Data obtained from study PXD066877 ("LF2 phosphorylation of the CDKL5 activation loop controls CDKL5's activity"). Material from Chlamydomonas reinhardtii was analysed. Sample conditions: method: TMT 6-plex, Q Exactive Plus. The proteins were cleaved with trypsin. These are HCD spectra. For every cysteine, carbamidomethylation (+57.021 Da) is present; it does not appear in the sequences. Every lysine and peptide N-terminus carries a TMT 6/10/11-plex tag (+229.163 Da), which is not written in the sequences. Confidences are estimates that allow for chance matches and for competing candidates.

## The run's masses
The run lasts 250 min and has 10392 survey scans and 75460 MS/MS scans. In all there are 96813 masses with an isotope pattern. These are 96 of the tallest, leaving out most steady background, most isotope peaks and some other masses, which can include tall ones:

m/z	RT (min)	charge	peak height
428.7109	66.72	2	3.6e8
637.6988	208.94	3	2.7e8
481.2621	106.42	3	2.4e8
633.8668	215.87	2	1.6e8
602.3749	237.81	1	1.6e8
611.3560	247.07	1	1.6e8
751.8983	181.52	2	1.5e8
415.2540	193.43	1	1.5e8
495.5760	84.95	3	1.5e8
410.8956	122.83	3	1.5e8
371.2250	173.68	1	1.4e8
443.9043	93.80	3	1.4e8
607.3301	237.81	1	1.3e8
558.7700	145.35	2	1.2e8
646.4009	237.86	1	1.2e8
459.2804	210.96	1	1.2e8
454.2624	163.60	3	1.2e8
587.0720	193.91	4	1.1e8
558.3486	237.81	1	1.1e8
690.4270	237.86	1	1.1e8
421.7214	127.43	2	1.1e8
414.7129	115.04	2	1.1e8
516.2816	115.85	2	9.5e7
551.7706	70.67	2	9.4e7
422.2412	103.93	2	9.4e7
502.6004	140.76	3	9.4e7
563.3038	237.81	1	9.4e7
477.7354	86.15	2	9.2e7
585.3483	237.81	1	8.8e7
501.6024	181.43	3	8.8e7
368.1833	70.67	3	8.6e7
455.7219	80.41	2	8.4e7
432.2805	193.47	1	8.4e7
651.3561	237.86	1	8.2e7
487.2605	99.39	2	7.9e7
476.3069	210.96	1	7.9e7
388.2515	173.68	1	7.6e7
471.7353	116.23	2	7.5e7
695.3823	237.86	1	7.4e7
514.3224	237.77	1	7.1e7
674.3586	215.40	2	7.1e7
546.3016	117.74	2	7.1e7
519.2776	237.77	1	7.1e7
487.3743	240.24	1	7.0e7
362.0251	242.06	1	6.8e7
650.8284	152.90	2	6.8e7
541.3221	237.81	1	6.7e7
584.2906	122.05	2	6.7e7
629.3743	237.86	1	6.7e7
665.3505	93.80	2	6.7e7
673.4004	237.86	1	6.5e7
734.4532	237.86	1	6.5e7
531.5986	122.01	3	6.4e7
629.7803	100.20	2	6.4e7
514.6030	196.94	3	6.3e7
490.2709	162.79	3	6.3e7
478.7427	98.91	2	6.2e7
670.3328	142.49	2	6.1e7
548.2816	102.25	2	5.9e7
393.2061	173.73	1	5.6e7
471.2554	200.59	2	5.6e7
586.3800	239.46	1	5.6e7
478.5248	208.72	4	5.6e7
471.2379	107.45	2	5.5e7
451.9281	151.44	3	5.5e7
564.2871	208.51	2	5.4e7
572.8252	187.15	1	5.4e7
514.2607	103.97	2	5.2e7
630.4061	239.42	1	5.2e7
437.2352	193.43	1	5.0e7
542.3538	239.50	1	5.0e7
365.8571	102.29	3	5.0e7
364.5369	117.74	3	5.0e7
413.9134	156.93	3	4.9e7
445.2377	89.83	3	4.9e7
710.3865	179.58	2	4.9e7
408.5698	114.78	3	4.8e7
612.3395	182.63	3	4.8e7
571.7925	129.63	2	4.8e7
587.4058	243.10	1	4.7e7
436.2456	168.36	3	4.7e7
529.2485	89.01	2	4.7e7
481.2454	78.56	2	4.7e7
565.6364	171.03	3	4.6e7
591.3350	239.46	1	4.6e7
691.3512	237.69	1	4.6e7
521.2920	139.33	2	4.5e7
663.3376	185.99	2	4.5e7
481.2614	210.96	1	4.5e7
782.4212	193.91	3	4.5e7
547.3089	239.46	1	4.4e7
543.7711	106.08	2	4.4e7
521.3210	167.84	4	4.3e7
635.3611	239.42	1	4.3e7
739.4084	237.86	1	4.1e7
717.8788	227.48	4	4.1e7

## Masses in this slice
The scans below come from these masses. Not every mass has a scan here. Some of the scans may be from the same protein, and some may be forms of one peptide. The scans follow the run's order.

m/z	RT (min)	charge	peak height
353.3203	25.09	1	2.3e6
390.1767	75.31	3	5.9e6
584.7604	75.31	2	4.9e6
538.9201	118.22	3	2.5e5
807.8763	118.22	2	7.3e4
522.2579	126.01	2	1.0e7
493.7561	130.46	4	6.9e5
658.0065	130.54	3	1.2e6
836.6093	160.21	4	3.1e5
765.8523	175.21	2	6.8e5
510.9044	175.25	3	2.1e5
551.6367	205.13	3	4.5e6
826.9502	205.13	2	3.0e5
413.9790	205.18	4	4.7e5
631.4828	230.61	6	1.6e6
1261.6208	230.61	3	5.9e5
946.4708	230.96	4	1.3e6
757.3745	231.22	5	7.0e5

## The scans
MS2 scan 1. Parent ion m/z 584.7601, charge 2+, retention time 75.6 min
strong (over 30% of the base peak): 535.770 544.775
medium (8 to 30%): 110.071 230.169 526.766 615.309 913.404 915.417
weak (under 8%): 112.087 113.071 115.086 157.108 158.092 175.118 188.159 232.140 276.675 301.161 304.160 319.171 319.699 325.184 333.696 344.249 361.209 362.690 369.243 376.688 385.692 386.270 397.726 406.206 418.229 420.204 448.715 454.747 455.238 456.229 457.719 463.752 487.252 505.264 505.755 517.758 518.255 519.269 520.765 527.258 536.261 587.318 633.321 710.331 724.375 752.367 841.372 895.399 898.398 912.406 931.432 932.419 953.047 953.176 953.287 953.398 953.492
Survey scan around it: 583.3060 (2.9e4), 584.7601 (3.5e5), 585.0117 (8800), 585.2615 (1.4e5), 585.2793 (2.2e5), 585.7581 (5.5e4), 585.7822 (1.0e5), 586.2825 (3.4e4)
Marked peaks:
m/z 175.118: y1 +R
m/z 232.140: y2 +G
m/z 319.171: y3 +S
m/z 456.229: y4 +H
m/z 361.209: b1 +M
m/z 418.229: b2 +G
m/z 157.108: y1-H2O
m/z 158.092: y1-NH3
m/z 301.161: y3-H2O
m/z 710.331: y7-H3PO4
m/z 487.252: b3-H3PO4
m/z 615.309: b4-H3PO4
m/z 752.367: b5-H3PO4
m/z 376.688: b5-H3PO4++
m/z 420.204: b6-H3PO4++
m/z 448.715: b7-H3PO4++
m/z 535.770: precursor-H3PO4++
m/z 110.071: immonium H
m/z 112.087: immonium R-NH3
m/z 230.169: intact tag
Likeliest peptide: MGS(ph)QHSGR (confidence 85%); MGSQHS(ph)GR (confidence 10%)
These differ only in where the modification sits.
From: Flagellar associated protein (CHLRE_12g536600v5, A0A2K3D574)

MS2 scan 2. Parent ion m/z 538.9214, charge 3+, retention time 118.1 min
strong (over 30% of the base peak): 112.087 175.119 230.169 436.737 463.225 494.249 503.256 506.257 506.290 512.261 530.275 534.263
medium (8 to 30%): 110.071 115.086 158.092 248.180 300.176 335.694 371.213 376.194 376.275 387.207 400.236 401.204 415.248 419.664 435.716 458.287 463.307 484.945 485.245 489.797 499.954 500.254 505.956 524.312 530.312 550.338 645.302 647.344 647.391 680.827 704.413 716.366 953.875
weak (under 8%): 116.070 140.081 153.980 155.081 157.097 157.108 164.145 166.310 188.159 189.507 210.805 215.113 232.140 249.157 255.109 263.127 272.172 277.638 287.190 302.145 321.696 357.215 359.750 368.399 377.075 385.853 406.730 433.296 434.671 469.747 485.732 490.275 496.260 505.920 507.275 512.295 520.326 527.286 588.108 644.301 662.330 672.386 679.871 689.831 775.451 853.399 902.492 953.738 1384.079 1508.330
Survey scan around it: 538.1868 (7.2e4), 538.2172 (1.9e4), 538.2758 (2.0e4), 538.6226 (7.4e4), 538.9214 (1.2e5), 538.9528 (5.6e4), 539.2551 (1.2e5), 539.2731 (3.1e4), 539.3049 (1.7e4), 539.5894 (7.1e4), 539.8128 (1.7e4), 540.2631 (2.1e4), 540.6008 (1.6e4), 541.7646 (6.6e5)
Marked peaks:
m/z 175.119: y1 +R
m/z 232.140: y2 +G
m/z 376.194: y4 +GS
m/z 463.225: y5 +S
m/z 534.263: y6 +A
m/z 647.344: y7 +L
m/z 287.190: b1 +G
m/z 415.248: b3 +GA
m/z 530.275: b4 +D
m/z 645.302: b5 +D
m/z 401.204: b6++ +R
m/z 157.108: y1-H2O
m/z 158.092: y1-NH3
m/z 215.113: y2-NH3
m/z 302.145: y3-NH3
m/z 716.366: y8-H3PO4
m/z 436.737: y9-H3PO4++
m/z 494.249: y10-H3PO4++
m/z 512.261: b4-H2O
m/z 435.716: b7-H3PO4++
m/z 506.257: precursor-H3PO4+++
m/z 112.087: immonium R-NH3
m/z 230.169: intact tag
Likeliest peptide: GGADDRS(ph)LASGSGR (confidence 99%)
From: Flagellar associated protein (CHLRE_12g536600v5, A0A2K3D574)

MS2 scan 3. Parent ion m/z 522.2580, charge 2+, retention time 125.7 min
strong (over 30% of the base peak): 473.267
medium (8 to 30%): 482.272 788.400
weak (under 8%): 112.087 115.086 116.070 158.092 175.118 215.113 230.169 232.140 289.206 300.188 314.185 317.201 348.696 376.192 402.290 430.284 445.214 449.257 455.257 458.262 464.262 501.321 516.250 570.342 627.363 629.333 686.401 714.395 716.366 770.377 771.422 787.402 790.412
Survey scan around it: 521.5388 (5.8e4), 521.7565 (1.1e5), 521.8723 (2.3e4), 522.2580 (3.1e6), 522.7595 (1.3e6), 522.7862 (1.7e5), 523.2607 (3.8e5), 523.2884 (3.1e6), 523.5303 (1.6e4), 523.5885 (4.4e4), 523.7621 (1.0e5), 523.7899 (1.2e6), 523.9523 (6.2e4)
Against scan 2, this peptide measures about 571.24 Da lighter. Shared peaks include that scan's y1, y2 and y4.
Marked peaks:
m/z 175.118: y1 +R
m/z 232.140: y2 +G
m/z 376.192: y4 +GS
m/z 317.201: b1 +S
m/z 430.284: b2 +L
m/z 501.321: b3 +A
m/z 158.092: y1-NH3
m/z 215.113: y2-NH3
m/z 445.214: y5-H3PO4
m/z 516.250: y6-H3PO4
m/z 629.333: y7-H3PO4
m/z 570.342: b4-H3PO4
m/z 627.363: b5-H3PO4
m/z 714.395: b6-H3PO4
m/z 771.422: b7-H3PO4
m/z 289.206: a1
m/z 402.290: a2
m/z 473.267: precursor-H3PO4++
m/z 112.087: immonium R-NH3
m/z 230.169: intact tag
Likeliest peptide: SLAS(ph)GSGR (confidence 75%)
From: Flagellar associated protein (CHLRE_12g536600v5, A0A2K3D574), if the peptide is right

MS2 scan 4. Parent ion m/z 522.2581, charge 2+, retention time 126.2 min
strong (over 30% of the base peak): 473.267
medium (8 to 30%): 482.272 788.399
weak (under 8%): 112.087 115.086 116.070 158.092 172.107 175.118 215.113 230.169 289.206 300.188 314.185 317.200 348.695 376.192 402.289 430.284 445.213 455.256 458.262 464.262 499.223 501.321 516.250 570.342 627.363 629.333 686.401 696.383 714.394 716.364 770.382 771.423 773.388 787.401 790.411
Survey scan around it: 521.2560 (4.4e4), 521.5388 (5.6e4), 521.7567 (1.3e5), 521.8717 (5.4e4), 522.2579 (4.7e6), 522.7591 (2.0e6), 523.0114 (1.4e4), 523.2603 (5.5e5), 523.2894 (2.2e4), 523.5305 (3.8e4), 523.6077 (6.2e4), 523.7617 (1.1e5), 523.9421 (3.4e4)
Marked peaks:
m/z 175.118: y1 +R
m/z 376.192: y4 +GSG
m/z 317.200: b1 +S
m/z 430.284: b2 +L
m/z 501.321: b3 +A
m/z 158.092: y1-NH3
m/z 215.113: y2-NH3
m/z 445.213: y5-H3PO4
m/z 516.250: y6-H3PO4
m/z 629.333: y7-H3PO4
m/z 570.342: b4-H3PO4
m/z 627.363: b5-H3PO4
m/z 714.394: b6-H3PO4
m/z 771.423: b7-H3PO4
m/z 289.206: a1
m/z 402.289: a2
m/z 473.267: precursor-H3PO4++
m/z 112.087: immonium R-NH3
m/z 230.169: intact tag
Likeliest peptide: SLAS(ph)GSGR (confidence 70%)
From: Flagellar associated protein (CHLRE_12g536600v5, A0A2K3D574), if the peptide is right

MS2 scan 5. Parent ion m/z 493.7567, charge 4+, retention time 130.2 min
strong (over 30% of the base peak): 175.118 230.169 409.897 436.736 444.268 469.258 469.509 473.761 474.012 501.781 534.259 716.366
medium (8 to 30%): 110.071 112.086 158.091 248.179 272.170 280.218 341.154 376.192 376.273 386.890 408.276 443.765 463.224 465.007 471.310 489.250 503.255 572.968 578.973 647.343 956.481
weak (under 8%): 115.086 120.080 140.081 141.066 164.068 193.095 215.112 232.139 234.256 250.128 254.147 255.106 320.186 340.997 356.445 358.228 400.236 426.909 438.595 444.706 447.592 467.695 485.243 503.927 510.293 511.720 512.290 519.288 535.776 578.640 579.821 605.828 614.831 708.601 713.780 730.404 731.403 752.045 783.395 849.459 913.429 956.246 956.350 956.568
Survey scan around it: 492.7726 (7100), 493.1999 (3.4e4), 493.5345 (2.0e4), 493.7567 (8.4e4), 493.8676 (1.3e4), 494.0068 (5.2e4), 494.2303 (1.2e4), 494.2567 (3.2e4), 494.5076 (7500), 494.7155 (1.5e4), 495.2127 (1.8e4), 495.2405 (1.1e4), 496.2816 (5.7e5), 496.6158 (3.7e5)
Against scan 2, the neutral mass is about 357.26 Da heavier. Shared peaks include that scan's y1, y2, y4, y5, y6 and y7.
Marked peaks:
m/z 175.118: y1 +R
m/z 232.139: y2 +G
m/z 376.192: y4 +GS
m/z 463.224: y5 +S
m/z 534.259: y6 +A
m/z 647.343: y7 +L
m/z 444.268: b5++
m/z 501.781: b6++ +D
m/z 386.890: b7+++ +R
m/z 503.927: b10+++ +S(ph)LA
m/z 158.091: y1-NH3
m/z 215.112: y2-NH3
m/z 716.366: y8-H3PO4
m/z 436.736: y9-H3PO4++
m/z 469.258: precursor-H3PO4++++
m/z 489.250: precursor-H2O++++
m/z 112.086: immonium R-NH3
m/z 230.169: intact tag
m/z 469.509: precursor-H3PO4++++ isotope
Likeliest peptide: KGGADDRS(ph)LASGSGR (confidence 99%)
From: Flagellar associated protein (CHLRE_12g536600v5, A0A2K3D574)

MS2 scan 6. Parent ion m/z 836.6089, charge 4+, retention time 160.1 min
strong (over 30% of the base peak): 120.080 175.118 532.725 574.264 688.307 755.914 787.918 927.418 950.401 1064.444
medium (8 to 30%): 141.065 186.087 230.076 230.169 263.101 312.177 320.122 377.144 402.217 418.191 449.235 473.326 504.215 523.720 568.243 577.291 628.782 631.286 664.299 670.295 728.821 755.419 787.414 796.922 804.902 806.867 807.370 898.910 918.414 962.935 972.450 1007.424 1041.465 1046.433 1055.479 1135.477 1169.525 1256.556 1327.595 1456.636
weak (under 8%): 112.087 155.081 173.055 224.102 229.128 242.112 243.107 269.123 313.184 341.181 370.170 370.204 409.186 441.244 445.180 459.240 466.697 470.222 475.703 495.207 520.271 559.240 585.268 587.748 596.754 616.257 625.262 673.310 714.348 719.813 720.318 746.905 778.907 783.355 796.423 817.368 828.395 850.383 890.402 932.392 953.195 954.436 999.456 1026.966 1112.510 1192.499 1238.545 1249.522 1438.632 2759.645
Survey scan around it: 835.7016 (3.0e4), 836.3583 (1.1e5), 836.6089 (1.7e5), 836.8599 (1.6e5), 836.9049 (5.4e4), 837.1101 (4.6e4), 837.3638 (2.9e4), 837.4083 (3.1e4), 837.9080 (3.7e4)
Marked peaks:
m/z 175.118: y1 +R
m/z 312.177: y2 +H
m/z 449.235: y3 +H
m/z 520.271: y4 +A
m/z 577.291: y5 +G
m/z 714.348: y6 +H
m/z 828.395: y8 +GG
m/z 972.450: y10 +GS
m/z 402.217: b2 +GD
m/z 459.240: b3 +G
m/z 574.264: b4 +D
m/z 631.286: b5 +G
m/z 688.307: b6 +G
m/z 950.401: b8 +FD
m/z 1007.424: b9 +G
m/z 1064.444: b10 +G
m/z 1135.477: b11 +A
m/z 1192.499: b12 +G
m/z 1249.522: b13 +G
m/z 954.436: y10-H2O
m/z 1041.465: y11-H3PO4
m/z 1112.510: y12-H3PO4
m/z 1169.525: y13-H3PO4
m/z 585.268: y13-H3PO4++
m/z 1256.556: y14-H3PO4
m/z 628.782: y14-H3PO4++
m/z 1327.595: y15-H3PO4
m/z 664.299: y15-H3PO4++
m/z 1456.636: y16-H3PO4
m/z 728.821: y16-H3PO4++
m/z 806.867: y18-H3PO4++
m/z 850.383: y19-H3PO4++
m/z 898.910: y20-H3PO4++
m/z 927.418: y21-H3PO4++
m/z 962.935: y22-H3PO4++
m/z 1026.966: y24-H3PO4++
m/z 1055.479: y25-H3PO4++
m/z 670.295: b6-H2O
m/z 817.368: b7-H2O
m/z 932.392: b8-H2O
m/z 1046.433: b10-H2O
m/z 155.081: internal-GP
m/z 173.055: internal-DG
m/z 186.087: internal-GGA
m/z 224.102: internal-GPS-H2O
m/z 230.076: internal-GDG
m/z 242.112: internal-GPS
m/z 243.107: internal-GGAG
m/z 263.101: internal-FD
m/z 320.122: internal-GFD
m/z 341.181: internal-PSGV
m/z 377.144: internal-DGGF
m/z 470.222: internal-PSGVE
m/z 112.087: immonium R-NH3
m/z 120.080: immonium F
m/z 230.169: intact tag
m/z 807.370: y18-H3PO4++ isotope
Likeliest peptide: GDGDGGFDGGAGGAAGPSGVEASGAS(ph)GSGGHGAHHR picked at isotope +1 (confidence 80%); GDGDGGFDGGAGGAAGPSGVEASGASGS(ph)GGHGAHHR picked at isotope +1 (confidence 15%)
These differ only in where the modification sits.
From: Flagellar associated protein (CHLRE_12g536600v5, A0A2K3D574)

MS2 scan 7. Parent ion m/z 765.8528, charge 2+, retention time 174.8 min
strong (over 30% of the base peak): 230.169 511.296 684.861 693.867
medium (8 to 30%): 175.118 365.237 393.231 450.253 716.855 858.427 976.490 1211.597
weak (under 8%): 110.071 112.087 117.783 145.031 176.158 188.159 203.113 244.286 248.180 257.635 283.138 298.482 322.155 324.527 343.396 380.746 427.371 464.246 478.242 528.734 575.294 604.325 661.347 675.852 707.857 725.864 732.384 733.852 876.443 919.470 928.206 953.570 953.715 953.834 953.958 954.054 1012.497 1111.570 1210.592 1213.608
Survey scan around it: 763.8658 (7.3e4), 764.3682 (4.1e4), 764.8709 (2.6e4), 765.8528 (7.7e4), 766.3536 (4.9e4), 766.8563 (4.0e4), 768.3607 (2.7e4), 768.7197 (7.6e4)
Marked peaks:
m/z 175.118: y1 +R
m/z 322.155: y2 +M(ox)
m/z 478.242: y4 +GV
m/z 575.294: y5 +P
m/z 393.231: b1 +Y
m/z 450.253: b2 +G
m/z 604.325: b4 +PG
m/z 661.347: b5 +G
m/z 732.384: b6 +A
m/z 511.296: y5-CH4SO
m/z 858.427: b8-H3PO4
m/z 1012.497: b10-H3PO4
m/z 1111.570: b11-H3PO4
m/z 365.237: a1
m/z 716.855: precursor-H3PO4++
m/z 733.852: precursor-CH4SO++
m/z 283.138: internal-PGGA
m/z 112.087: immonium R-NH3
m/z 230.169: intact tag
Likeliest peptide: YGPGGAGS(ph)PGVM(ox)R (confidence 99%)
From: Flagellar associated protein (CHLRE_12g536600v5, A0A2K3D574)

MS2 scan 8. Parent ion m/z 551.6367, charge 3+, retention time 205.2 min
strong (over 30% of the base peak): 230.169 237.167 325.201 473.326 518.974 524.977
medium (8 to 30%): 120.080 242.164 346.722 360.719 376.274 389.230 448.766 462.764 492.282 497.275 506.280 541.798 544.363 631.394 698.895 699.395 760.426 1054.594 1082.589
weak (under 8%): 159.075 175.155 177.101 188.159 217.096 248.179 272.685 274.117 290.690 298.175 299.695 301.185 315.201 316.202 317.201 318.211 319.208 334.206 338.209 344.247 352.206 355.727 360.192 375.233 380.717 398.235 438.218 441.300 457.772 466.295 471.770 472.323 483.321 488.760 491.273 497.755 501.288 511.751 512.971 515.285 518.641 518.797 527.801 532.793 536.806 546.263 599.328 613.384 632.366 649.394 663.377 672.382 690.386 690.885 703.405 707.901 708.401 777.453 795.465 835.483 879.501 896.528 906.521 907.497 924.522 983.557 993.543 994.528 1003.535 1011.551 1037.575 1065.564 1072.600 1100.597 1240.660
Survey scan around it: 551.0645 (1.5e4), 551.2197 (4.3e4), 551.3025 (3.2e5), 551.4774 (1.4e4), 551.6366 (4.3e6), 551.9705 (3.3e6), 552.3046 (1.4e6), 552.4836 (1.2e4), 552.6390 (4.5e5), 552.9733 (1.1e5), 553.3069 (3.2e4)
Marked peaks:
m/z 376.274: y1 +K
m/z 473.326: y2 +P
m/z 237.167: y2++
m/z 544.363: y3 +A
m/z 272.685: y3++
m/z 631.394: y4 +S
m/z 316.202: y4++
m/z 835.483: y6 +GF
m/z 906.521: y7 +A
m/z 483.321: b2 +PR
m/z 242.164: b2++
m/z 290.690: b3++ +P
m/z 438.218: b6++ +S(ph)AG
m/z 511.751: b7++ +F
m/z 613.384: y4-H2O
m/z 1072.600: y9-H3PO4
m/z 536.806: y9-H3PO4++
m/z 466.295: b2-NH3
m/z 649.394: b4-H3PO4
m/z 325.201: b4-H3PO4++
m/z 360.719: b5-H3PO4++
m/z 777.453: b6-H3PO4
m/z 389.230: b6-H3PO4++
m/z 924.522: b7-H3PO4
m/z 462.764: b7-H3PO4++
m/z 1011.551: b8-H3PO4
m/z 506.280: b8-H3PO4++
m/z 546.263: b8-H2O++
m/z 1082.589: b9-H3PO4
m/z 541.798: b9-H3PO4++
m/z 518.974: precursor-H3PO4+++
m/z 159.075: internal-SA
m/z 120.080: immonium F
m/z 230.169: intact tag
Likeliest peptide: PRPS(ph)AGFSAPK (confidence 99%)
From: Flagellar associated protein (CHLRE_12g536600v5, A0A2K3D574)

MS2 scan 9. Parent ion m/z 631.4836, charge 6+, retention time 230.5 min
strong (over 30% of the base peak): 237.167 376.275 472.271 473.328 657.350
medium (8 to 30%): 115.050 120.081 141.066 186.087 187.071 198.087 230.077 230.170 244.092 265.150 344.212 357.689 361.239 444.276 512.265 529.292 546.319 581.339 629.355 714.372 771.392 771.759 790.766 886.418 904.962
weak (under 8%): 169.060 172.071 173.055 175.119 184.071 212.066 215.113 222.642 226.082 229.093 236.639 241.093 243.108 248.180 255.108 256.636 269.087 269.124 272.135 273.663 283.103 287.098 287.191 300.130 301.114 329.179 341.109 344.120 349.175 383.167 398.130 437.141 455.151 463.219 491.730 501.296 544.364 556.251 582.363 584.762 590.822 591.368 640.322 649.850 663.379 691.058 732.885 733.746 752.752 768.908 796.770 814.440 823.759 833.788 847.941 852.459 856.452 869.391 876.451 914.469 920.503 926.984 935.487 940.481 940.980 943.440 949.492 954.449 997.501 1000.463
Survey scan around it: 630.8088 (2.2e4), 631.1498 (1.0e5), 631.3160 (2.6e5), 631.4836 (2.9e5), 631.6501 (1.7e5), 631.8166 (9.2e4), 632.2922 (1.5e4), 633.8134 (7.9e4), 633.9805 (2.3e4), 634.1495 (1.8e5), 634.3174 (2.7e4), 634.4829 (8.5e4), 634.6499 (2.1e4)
Marked peaks:
m/z 376.275: y1 +K
m/z 473.328: y2 +P
m/z 237.167: y2++
m/z 544.364: y3 +A
m/z 287.191: b1 +G
m/z 344.212: b2 +G
m/z 472.271: b3 +Q
m/z 529.292: b4 +G
m/z 657.350: b5 +Q
m/z 714.372: b6 +G
m/z 771.392: b7 +G
m/z 886.418: b8 +D
m/z 943.440: b9 +G
m/z 1000.463: b10 +G
m/z 663.379: y11-H3PO4++
m/z 512.265: b4-NH3
m/z 640.322: b5-NH3
m/z 869.391: b8-NH3
m/z 444.276: a3
m/z 501.296: a4
m/z 629.355: a5
m/z 115.050: internal-GG
m/z 169.060: internal-GE-H2O
m/z 172.071: internal-GGG
m/z 173.055: internal-GD
m/z 186.087: internal-GQ
m/z 187.071: internal-GE
m/z 226.082: internal-GGE-H2O
m/z 229.093: internal-GGGG
m/z 230.077: internal-GGD
m/z 243.108: internal-GQG
m/z 244.092: internal-GGE
m/z 287.098: internal-GGDG
m/z 300.130: internal-GQGG
m/z 301.114: internal-GGEG
m/z 120.081: immonium F
m/z 230.170: intact tag
Likeliest peptide: GGQGQGGDGGEGGAGGGGATLDIFRPRPSAGFS(ph)APK picked at isotope +2 (confidence 55%); GGQGQGGDGGEGGAGGGGATLDIFRPRPS(ph)AGFSAPK picked at isotope +2 (confidence 35%)
These differ only in where the modification sits.
From: Flagellar associated protein (CHLRE_12g536600v5, A0A2K3D574)

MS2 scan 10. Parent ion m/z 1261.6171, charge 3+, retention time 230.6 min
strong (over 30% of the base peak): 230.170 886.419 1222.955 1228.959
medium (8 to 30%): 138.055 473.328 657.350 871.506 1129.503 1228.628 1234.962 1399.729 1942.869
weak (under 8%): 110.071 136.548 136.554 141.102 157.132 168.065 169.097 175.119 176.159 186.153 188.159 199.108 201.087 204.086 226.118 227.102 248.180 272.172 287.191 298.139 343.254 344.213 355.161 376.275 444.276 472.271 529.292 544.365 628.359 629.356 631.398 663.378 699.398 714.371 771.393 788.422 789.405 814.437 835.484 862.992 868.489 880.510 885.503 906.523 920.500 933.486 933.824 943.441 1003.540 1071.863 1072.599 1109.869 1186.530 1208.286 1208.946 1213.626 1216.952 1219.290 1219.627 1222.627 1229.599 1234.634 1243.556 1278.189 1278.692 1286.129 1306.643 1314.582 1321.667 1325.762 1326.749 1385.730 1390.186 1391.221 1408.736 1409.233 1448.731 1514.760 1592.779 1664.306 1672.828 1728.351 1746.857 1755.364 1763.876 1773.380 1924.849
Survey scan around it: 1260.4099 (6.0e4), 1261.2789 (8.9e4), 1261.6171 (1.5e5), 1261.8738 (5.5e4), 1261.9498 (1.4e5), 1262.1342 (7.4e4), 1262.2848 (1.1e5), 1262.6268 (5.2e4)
Marked peaks:
m/z 376.275: y1 +K
m/z 473.328: y2 +P
m/z 544.365: y3 +A
m/z 631.398: y4 +S
m/z 835.484: y6 +GF
m/z 906.523: y7 +A
m/z 920.500: y14++
m/z 1234.634: y22++
m/z 287.191: b1 +G
m/z 344.213: b2 +G
m/z 472.271: b3 +Q
m/z 529.292: b4 +G
m/z 657.350: b5 +Q
m/z 714.371: b6 +G
m/z 771.393: b7 +G
m/z 886.419: b8 +D
m/z 943.441: b9 +G
m/z 1129.503: b11 +GE
m/z 1186.530: b12 +G
m/z 1243.556: b13 +G
m/z 1314.582: b14 +A
m/z 1942.869: b22
m/z 1306.643: b27++
m/z 1072.599: y9-H3PO4
m/z 1325.762: y11-H3PO4
m/z 663.378: y11-H3PO4++
m/z 871.506: y14-H3PO4++
m/z 1278.189: y25-H3PO4++
m/z 1399.729: y28-H3PO4++
m/z 1924.849: b22-H2O
m/z 444.276: a3
m/z 629.356: a5
m/z 1228.628: precursor-H3PO4+++
m/z 230.170: intact tag
m/z 1228.959: precursor-H3PO4+++ isotope
m/z 1278.692: y25-H3PO4++ isotope
Likeliest peptide: GGQGQGGDGGEGGAGGGGATLDIFRPRPS(ph)AGFSAPK picked at isotope +1 (confidence 99%)
From: Flagellar associated protein (CHLRE_12g536600v5, A0A2K3D574)

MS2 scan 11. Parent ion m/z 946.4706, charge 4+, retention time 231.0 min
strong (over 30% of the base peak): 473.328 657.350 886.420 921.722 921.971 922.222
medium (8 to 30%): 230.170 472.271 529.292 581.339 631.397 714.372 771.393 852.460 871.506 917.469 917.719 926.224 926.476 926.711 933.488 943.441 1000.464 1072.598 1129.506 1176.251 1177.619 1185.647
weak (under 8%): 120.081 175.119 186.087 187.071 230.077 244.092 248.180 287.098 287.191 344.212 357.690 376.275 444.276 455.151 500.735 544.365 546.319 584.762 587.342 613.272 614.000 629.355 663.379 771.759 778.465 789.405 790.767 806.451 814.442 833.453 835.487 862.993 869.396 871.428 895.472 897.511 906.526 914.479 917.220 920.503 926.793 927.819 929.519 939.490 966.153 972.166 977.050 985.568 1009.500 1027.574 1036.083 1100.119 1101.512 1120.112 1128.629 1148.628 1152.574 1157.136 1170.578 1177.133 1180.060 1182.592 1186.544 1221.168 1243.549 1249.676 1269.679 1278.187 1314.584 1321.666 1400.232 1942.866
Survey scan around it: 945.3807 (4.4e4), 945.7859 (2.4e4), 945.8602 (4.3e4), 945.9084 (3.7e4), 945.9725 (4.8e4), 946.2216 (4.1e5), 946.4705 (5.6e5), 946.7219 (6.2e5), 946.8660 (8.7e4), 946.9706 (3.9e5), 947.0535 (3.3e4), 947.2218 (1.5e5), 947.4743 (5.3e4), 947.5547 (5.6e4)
Marked peaks:
m/z 376.275: y1 +K
m/z 473.328: y2 +P
m/z 544.365: y3 +A
m/z 631.397: y4 +S
m/z 778.465: y5 +F
m/z 835.487: y6 +G
m/z 906.526: y7 +A
m/z 1170.578: y9 +PS(ph)
m/z 614.000: y14+++
m/z 1177.619: y20++
m/z 966.153: y28+++
m/z 287.191: b1 +G
m/z 344.212: b2 +G
m/z 472.271: b3 +Q
m/z 529.292: b4 +G
m/z 657.350: b5 +Q
m/z 714.372: b6 +G
m/z 771.393: b7 +G
m/z 886.420: b8 +D
m/z 943.441: b9 +G
m/z 1000.464: b10 +G
m/z 1129.506: b11 +E
m/z 1243.549: b13 +GG
m/z 1314.584: b14 +A
m/z 1942.866: b22
m/z 1180.060: b25++ +IFR
m/z 871.428: b27+++ +PR
m/z 1072.598: y9-H3PO4
m/z 1152.574: y9-H2O
m/z 663.379: y11-H3PO4++
m/z 871.506: y14-H3PO4++
m/z 985.568: y16-H3PO4++
m/z 1036.083: y17-H3PO4++
m/z 1100.119: y19-H3PO4++
m/z 1128.629: y20-H3PO4++
m/z 1157.136: y21-H3PO4++
m/z 1185.647: y22-H3PO4++
m/z 1221.168: y23-H3PO4++
m/z 1249.676: y24-H3PO4++
m/z 1278.187: y25-H3PO4++
m/z 869.396: b8-NH3
m/z 444.276: a3
m/z 629.355: a5
m/z 1101.512: a11
m/z 921.722: precursor-H3PO4++++
m/z 186.087: internal-GQ
m/z 187.071: internal-GE
m/z 230.077: internal-GGD
m/z 244.092: internal-GGE
m/z 287.098: internal-GGDG
m/z 120.081: immonium F
m/z 230.170: intact tag
m/z 921.971: precursor-H3PO4++++ isotope
m/z 922.222: precursor-H3PO4++++ 2nd isotope
Likeliest peptide: GGQGQGGDGGEGGAGGGGATLDIFRPRPS(ph)AGFSAPK picked at isotope +1 (confidence 99%)
From: Flagellar associated protein (CHLRE_12g536600v5, A0A2K3D574)

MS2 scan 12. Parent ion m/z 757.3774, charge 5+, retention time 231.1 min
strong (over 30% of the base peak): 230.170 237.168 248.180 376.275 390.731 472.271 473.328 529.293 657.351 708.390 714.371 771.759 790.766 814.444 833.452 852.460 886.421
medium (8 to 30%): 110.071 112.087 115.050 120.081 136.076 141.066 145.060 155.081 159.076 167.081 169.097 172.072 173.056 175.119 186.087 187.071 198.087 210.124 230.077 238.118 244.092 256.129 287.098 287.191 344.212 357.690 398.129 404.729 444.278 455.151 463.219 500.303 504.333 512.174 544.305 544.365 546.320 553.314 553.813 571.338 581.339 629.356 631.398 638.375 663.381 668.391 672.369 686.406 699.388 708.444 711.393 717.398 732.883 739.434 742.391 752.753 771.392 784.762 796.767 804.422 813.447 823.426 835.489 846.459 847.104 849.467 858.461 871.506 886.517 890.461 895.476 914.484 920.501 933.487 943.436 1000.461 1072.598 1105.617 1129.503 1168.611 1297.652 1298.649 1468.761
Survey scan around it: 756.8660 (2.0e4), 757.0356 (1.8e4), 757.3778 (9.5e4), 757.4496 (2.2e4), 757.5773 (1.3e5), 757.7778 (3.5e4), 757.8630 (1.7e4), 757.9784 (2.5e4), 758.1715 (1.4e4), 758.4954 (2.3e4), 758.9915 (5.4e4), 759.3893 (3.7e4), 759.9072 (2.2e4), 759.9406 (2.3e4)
Marked peaks:
m/z 376.275: y1 +K
m/z 473.328: y2 +P
m/z 237.168: y2++
m/z 544.365: y3 +A
m/z 631.398: y4 +S
m/z 835.489: y6 +GF
m/z 920.501: y14++
m/z 804.422: y21+++
m/z 823.426: y22+++ +G
m/z 847.104: y23+++ +A
m/z 287.191: b1 +G
m/z 344.212: b2 +G
m/z 472.271: b3 +Q
m/z 529.293: b4 +G
m/z 657.351: b5 +Q
m/z 714.371: b6 +G
m/z 771.392: b7 +G
m/z 886.421: b8 +D
m/z 943.436: b9 +G
m/z 1000.461: b10 +G
m/z 1129.503: b11 +E
m/z 1072.598: y9-H3PO4
m/z 663.381: y11-H3PO4++
m/z 871.506: y14-H3PO4++
m/z 1168.611: y20-H2O++
m/z 444.278: a3
m/z 629.356: a5
m/z 172.072: internal-GGG
m/z 186.087: internal-GGA
m/z 230.077: internal-GGD
m/z 238.118: internal-SAP-H2O
m/z 244.092: internal-GGE
m/z 256.129: internal-SAP
m/z 287.098: internal-GGDG
m/z 112.087: immonium R-NH3
m/z 120.081: immonium F
m/z 230.170: intact tag
Likeliest peptide: GGQGQGGDGGEGGAGGGGATLDIFRPRPS(ph)AGFSAPK picked at isotope +1 (confidence 98%)
From: Flagellar associated protein (CHLRE_12g536600v5, A0A2K3D574)

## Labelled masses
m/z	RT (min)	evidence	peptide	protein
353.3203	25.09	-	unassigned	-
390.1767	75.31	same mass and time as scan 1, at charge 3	MGS(ph)QHSGR (site uncertain)	Flagellar associated protein (A0A2K3D574)
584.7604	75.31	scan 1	MGS(ph)QHSGR (site uncertain)	Flagellar associated protein (A0A2K3D574)
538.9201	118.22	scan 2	GGADDRS(ph)LASGSGR	Flagellar associated protein (A0A2K3D574)
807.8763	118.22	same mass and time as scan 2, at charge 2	GGADDRS(ph)LASGSGR	Flagellar associated protein (A0A2K3D574)
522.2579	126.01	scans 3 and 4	SLAS(ph)GSGR (uncertain)	Flagellar associated protein (A0A2K3D574), if the peptide is right
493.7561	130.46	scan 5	KGGADDRS(ph)LASGSGR	Flagellar associated protein (A0A2K3D574)
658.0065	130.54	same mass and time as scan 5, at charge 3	KGGADDRS(ph)LASGSGR	Flagellar associated protein (A0A2K3D574)
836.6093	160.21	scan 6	GDGDGGFDGGAGGAAGPSGVEASGAS(ph)GSGGHGAHHR picked at isotope +1 (site uncertain)	Flagellar associated protein (A0A2K3D574)
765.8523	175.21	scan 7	YGPGGAGS(ph)PGVM(ox)R	Flagellar associated protein (A0A2K3D574)
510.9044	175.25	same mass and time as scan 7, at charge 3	YGPGGAGS(ph)PGVM(ox)R	Flagellar associated protein (A0A2K3D574)
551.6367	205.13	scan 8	PRPS(ph)AGFSAPK	Flagellar associated protein (A0A2K3D574)
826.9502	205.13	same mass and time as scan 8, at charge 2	PRPS(ph)AGFSAPK	Flagellar associated protein (A0A2K3D574)
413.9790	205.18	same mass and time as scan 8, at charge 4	PRPS(ph)AGFSAPK	Flagellar associated protein (A0A2K3D574)
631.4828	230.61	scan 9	GGQGQGGDGGEGGAGGGGATLDIFRPRPSAGFS(ph)APK picked at isotope +2 (site uncertain)	Flagellar associated protein (A0A2K3D574)
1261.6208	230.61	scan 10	GGQGQGGDGGEGGAGGGGATLDIFRPRPS(ph)AGFSAPK picked at isotope +1	Flagellar associated protein (A0A2K3D574)
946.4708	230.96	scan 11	GGQGQGGDGGEGGAGGGGATLDIFRPRPS(ph)AGFSAPK picked at isotope +1	Flagellar associated protein (A0A2K3D574)
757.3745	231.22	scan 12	GGQGQGGDGGEGGAGGGGATLDIFRPRPS(ph)AGFSAPK picked at isotope +1	Flagellar associated protein (A0A2K3D574)

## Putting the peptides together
- Scans 1, 2, 5, 6, 7, 8, 9, 10, 11 and 12: 7 peptides of Flagellar associated protein (CHLRE_12g536600v5, A0A2K3D574). These scans cover residues 1537-1557, 1616-1630, 1743-1778 and 2437-2472 of its 2520 residues. Scans 3 and 4 may belong here too.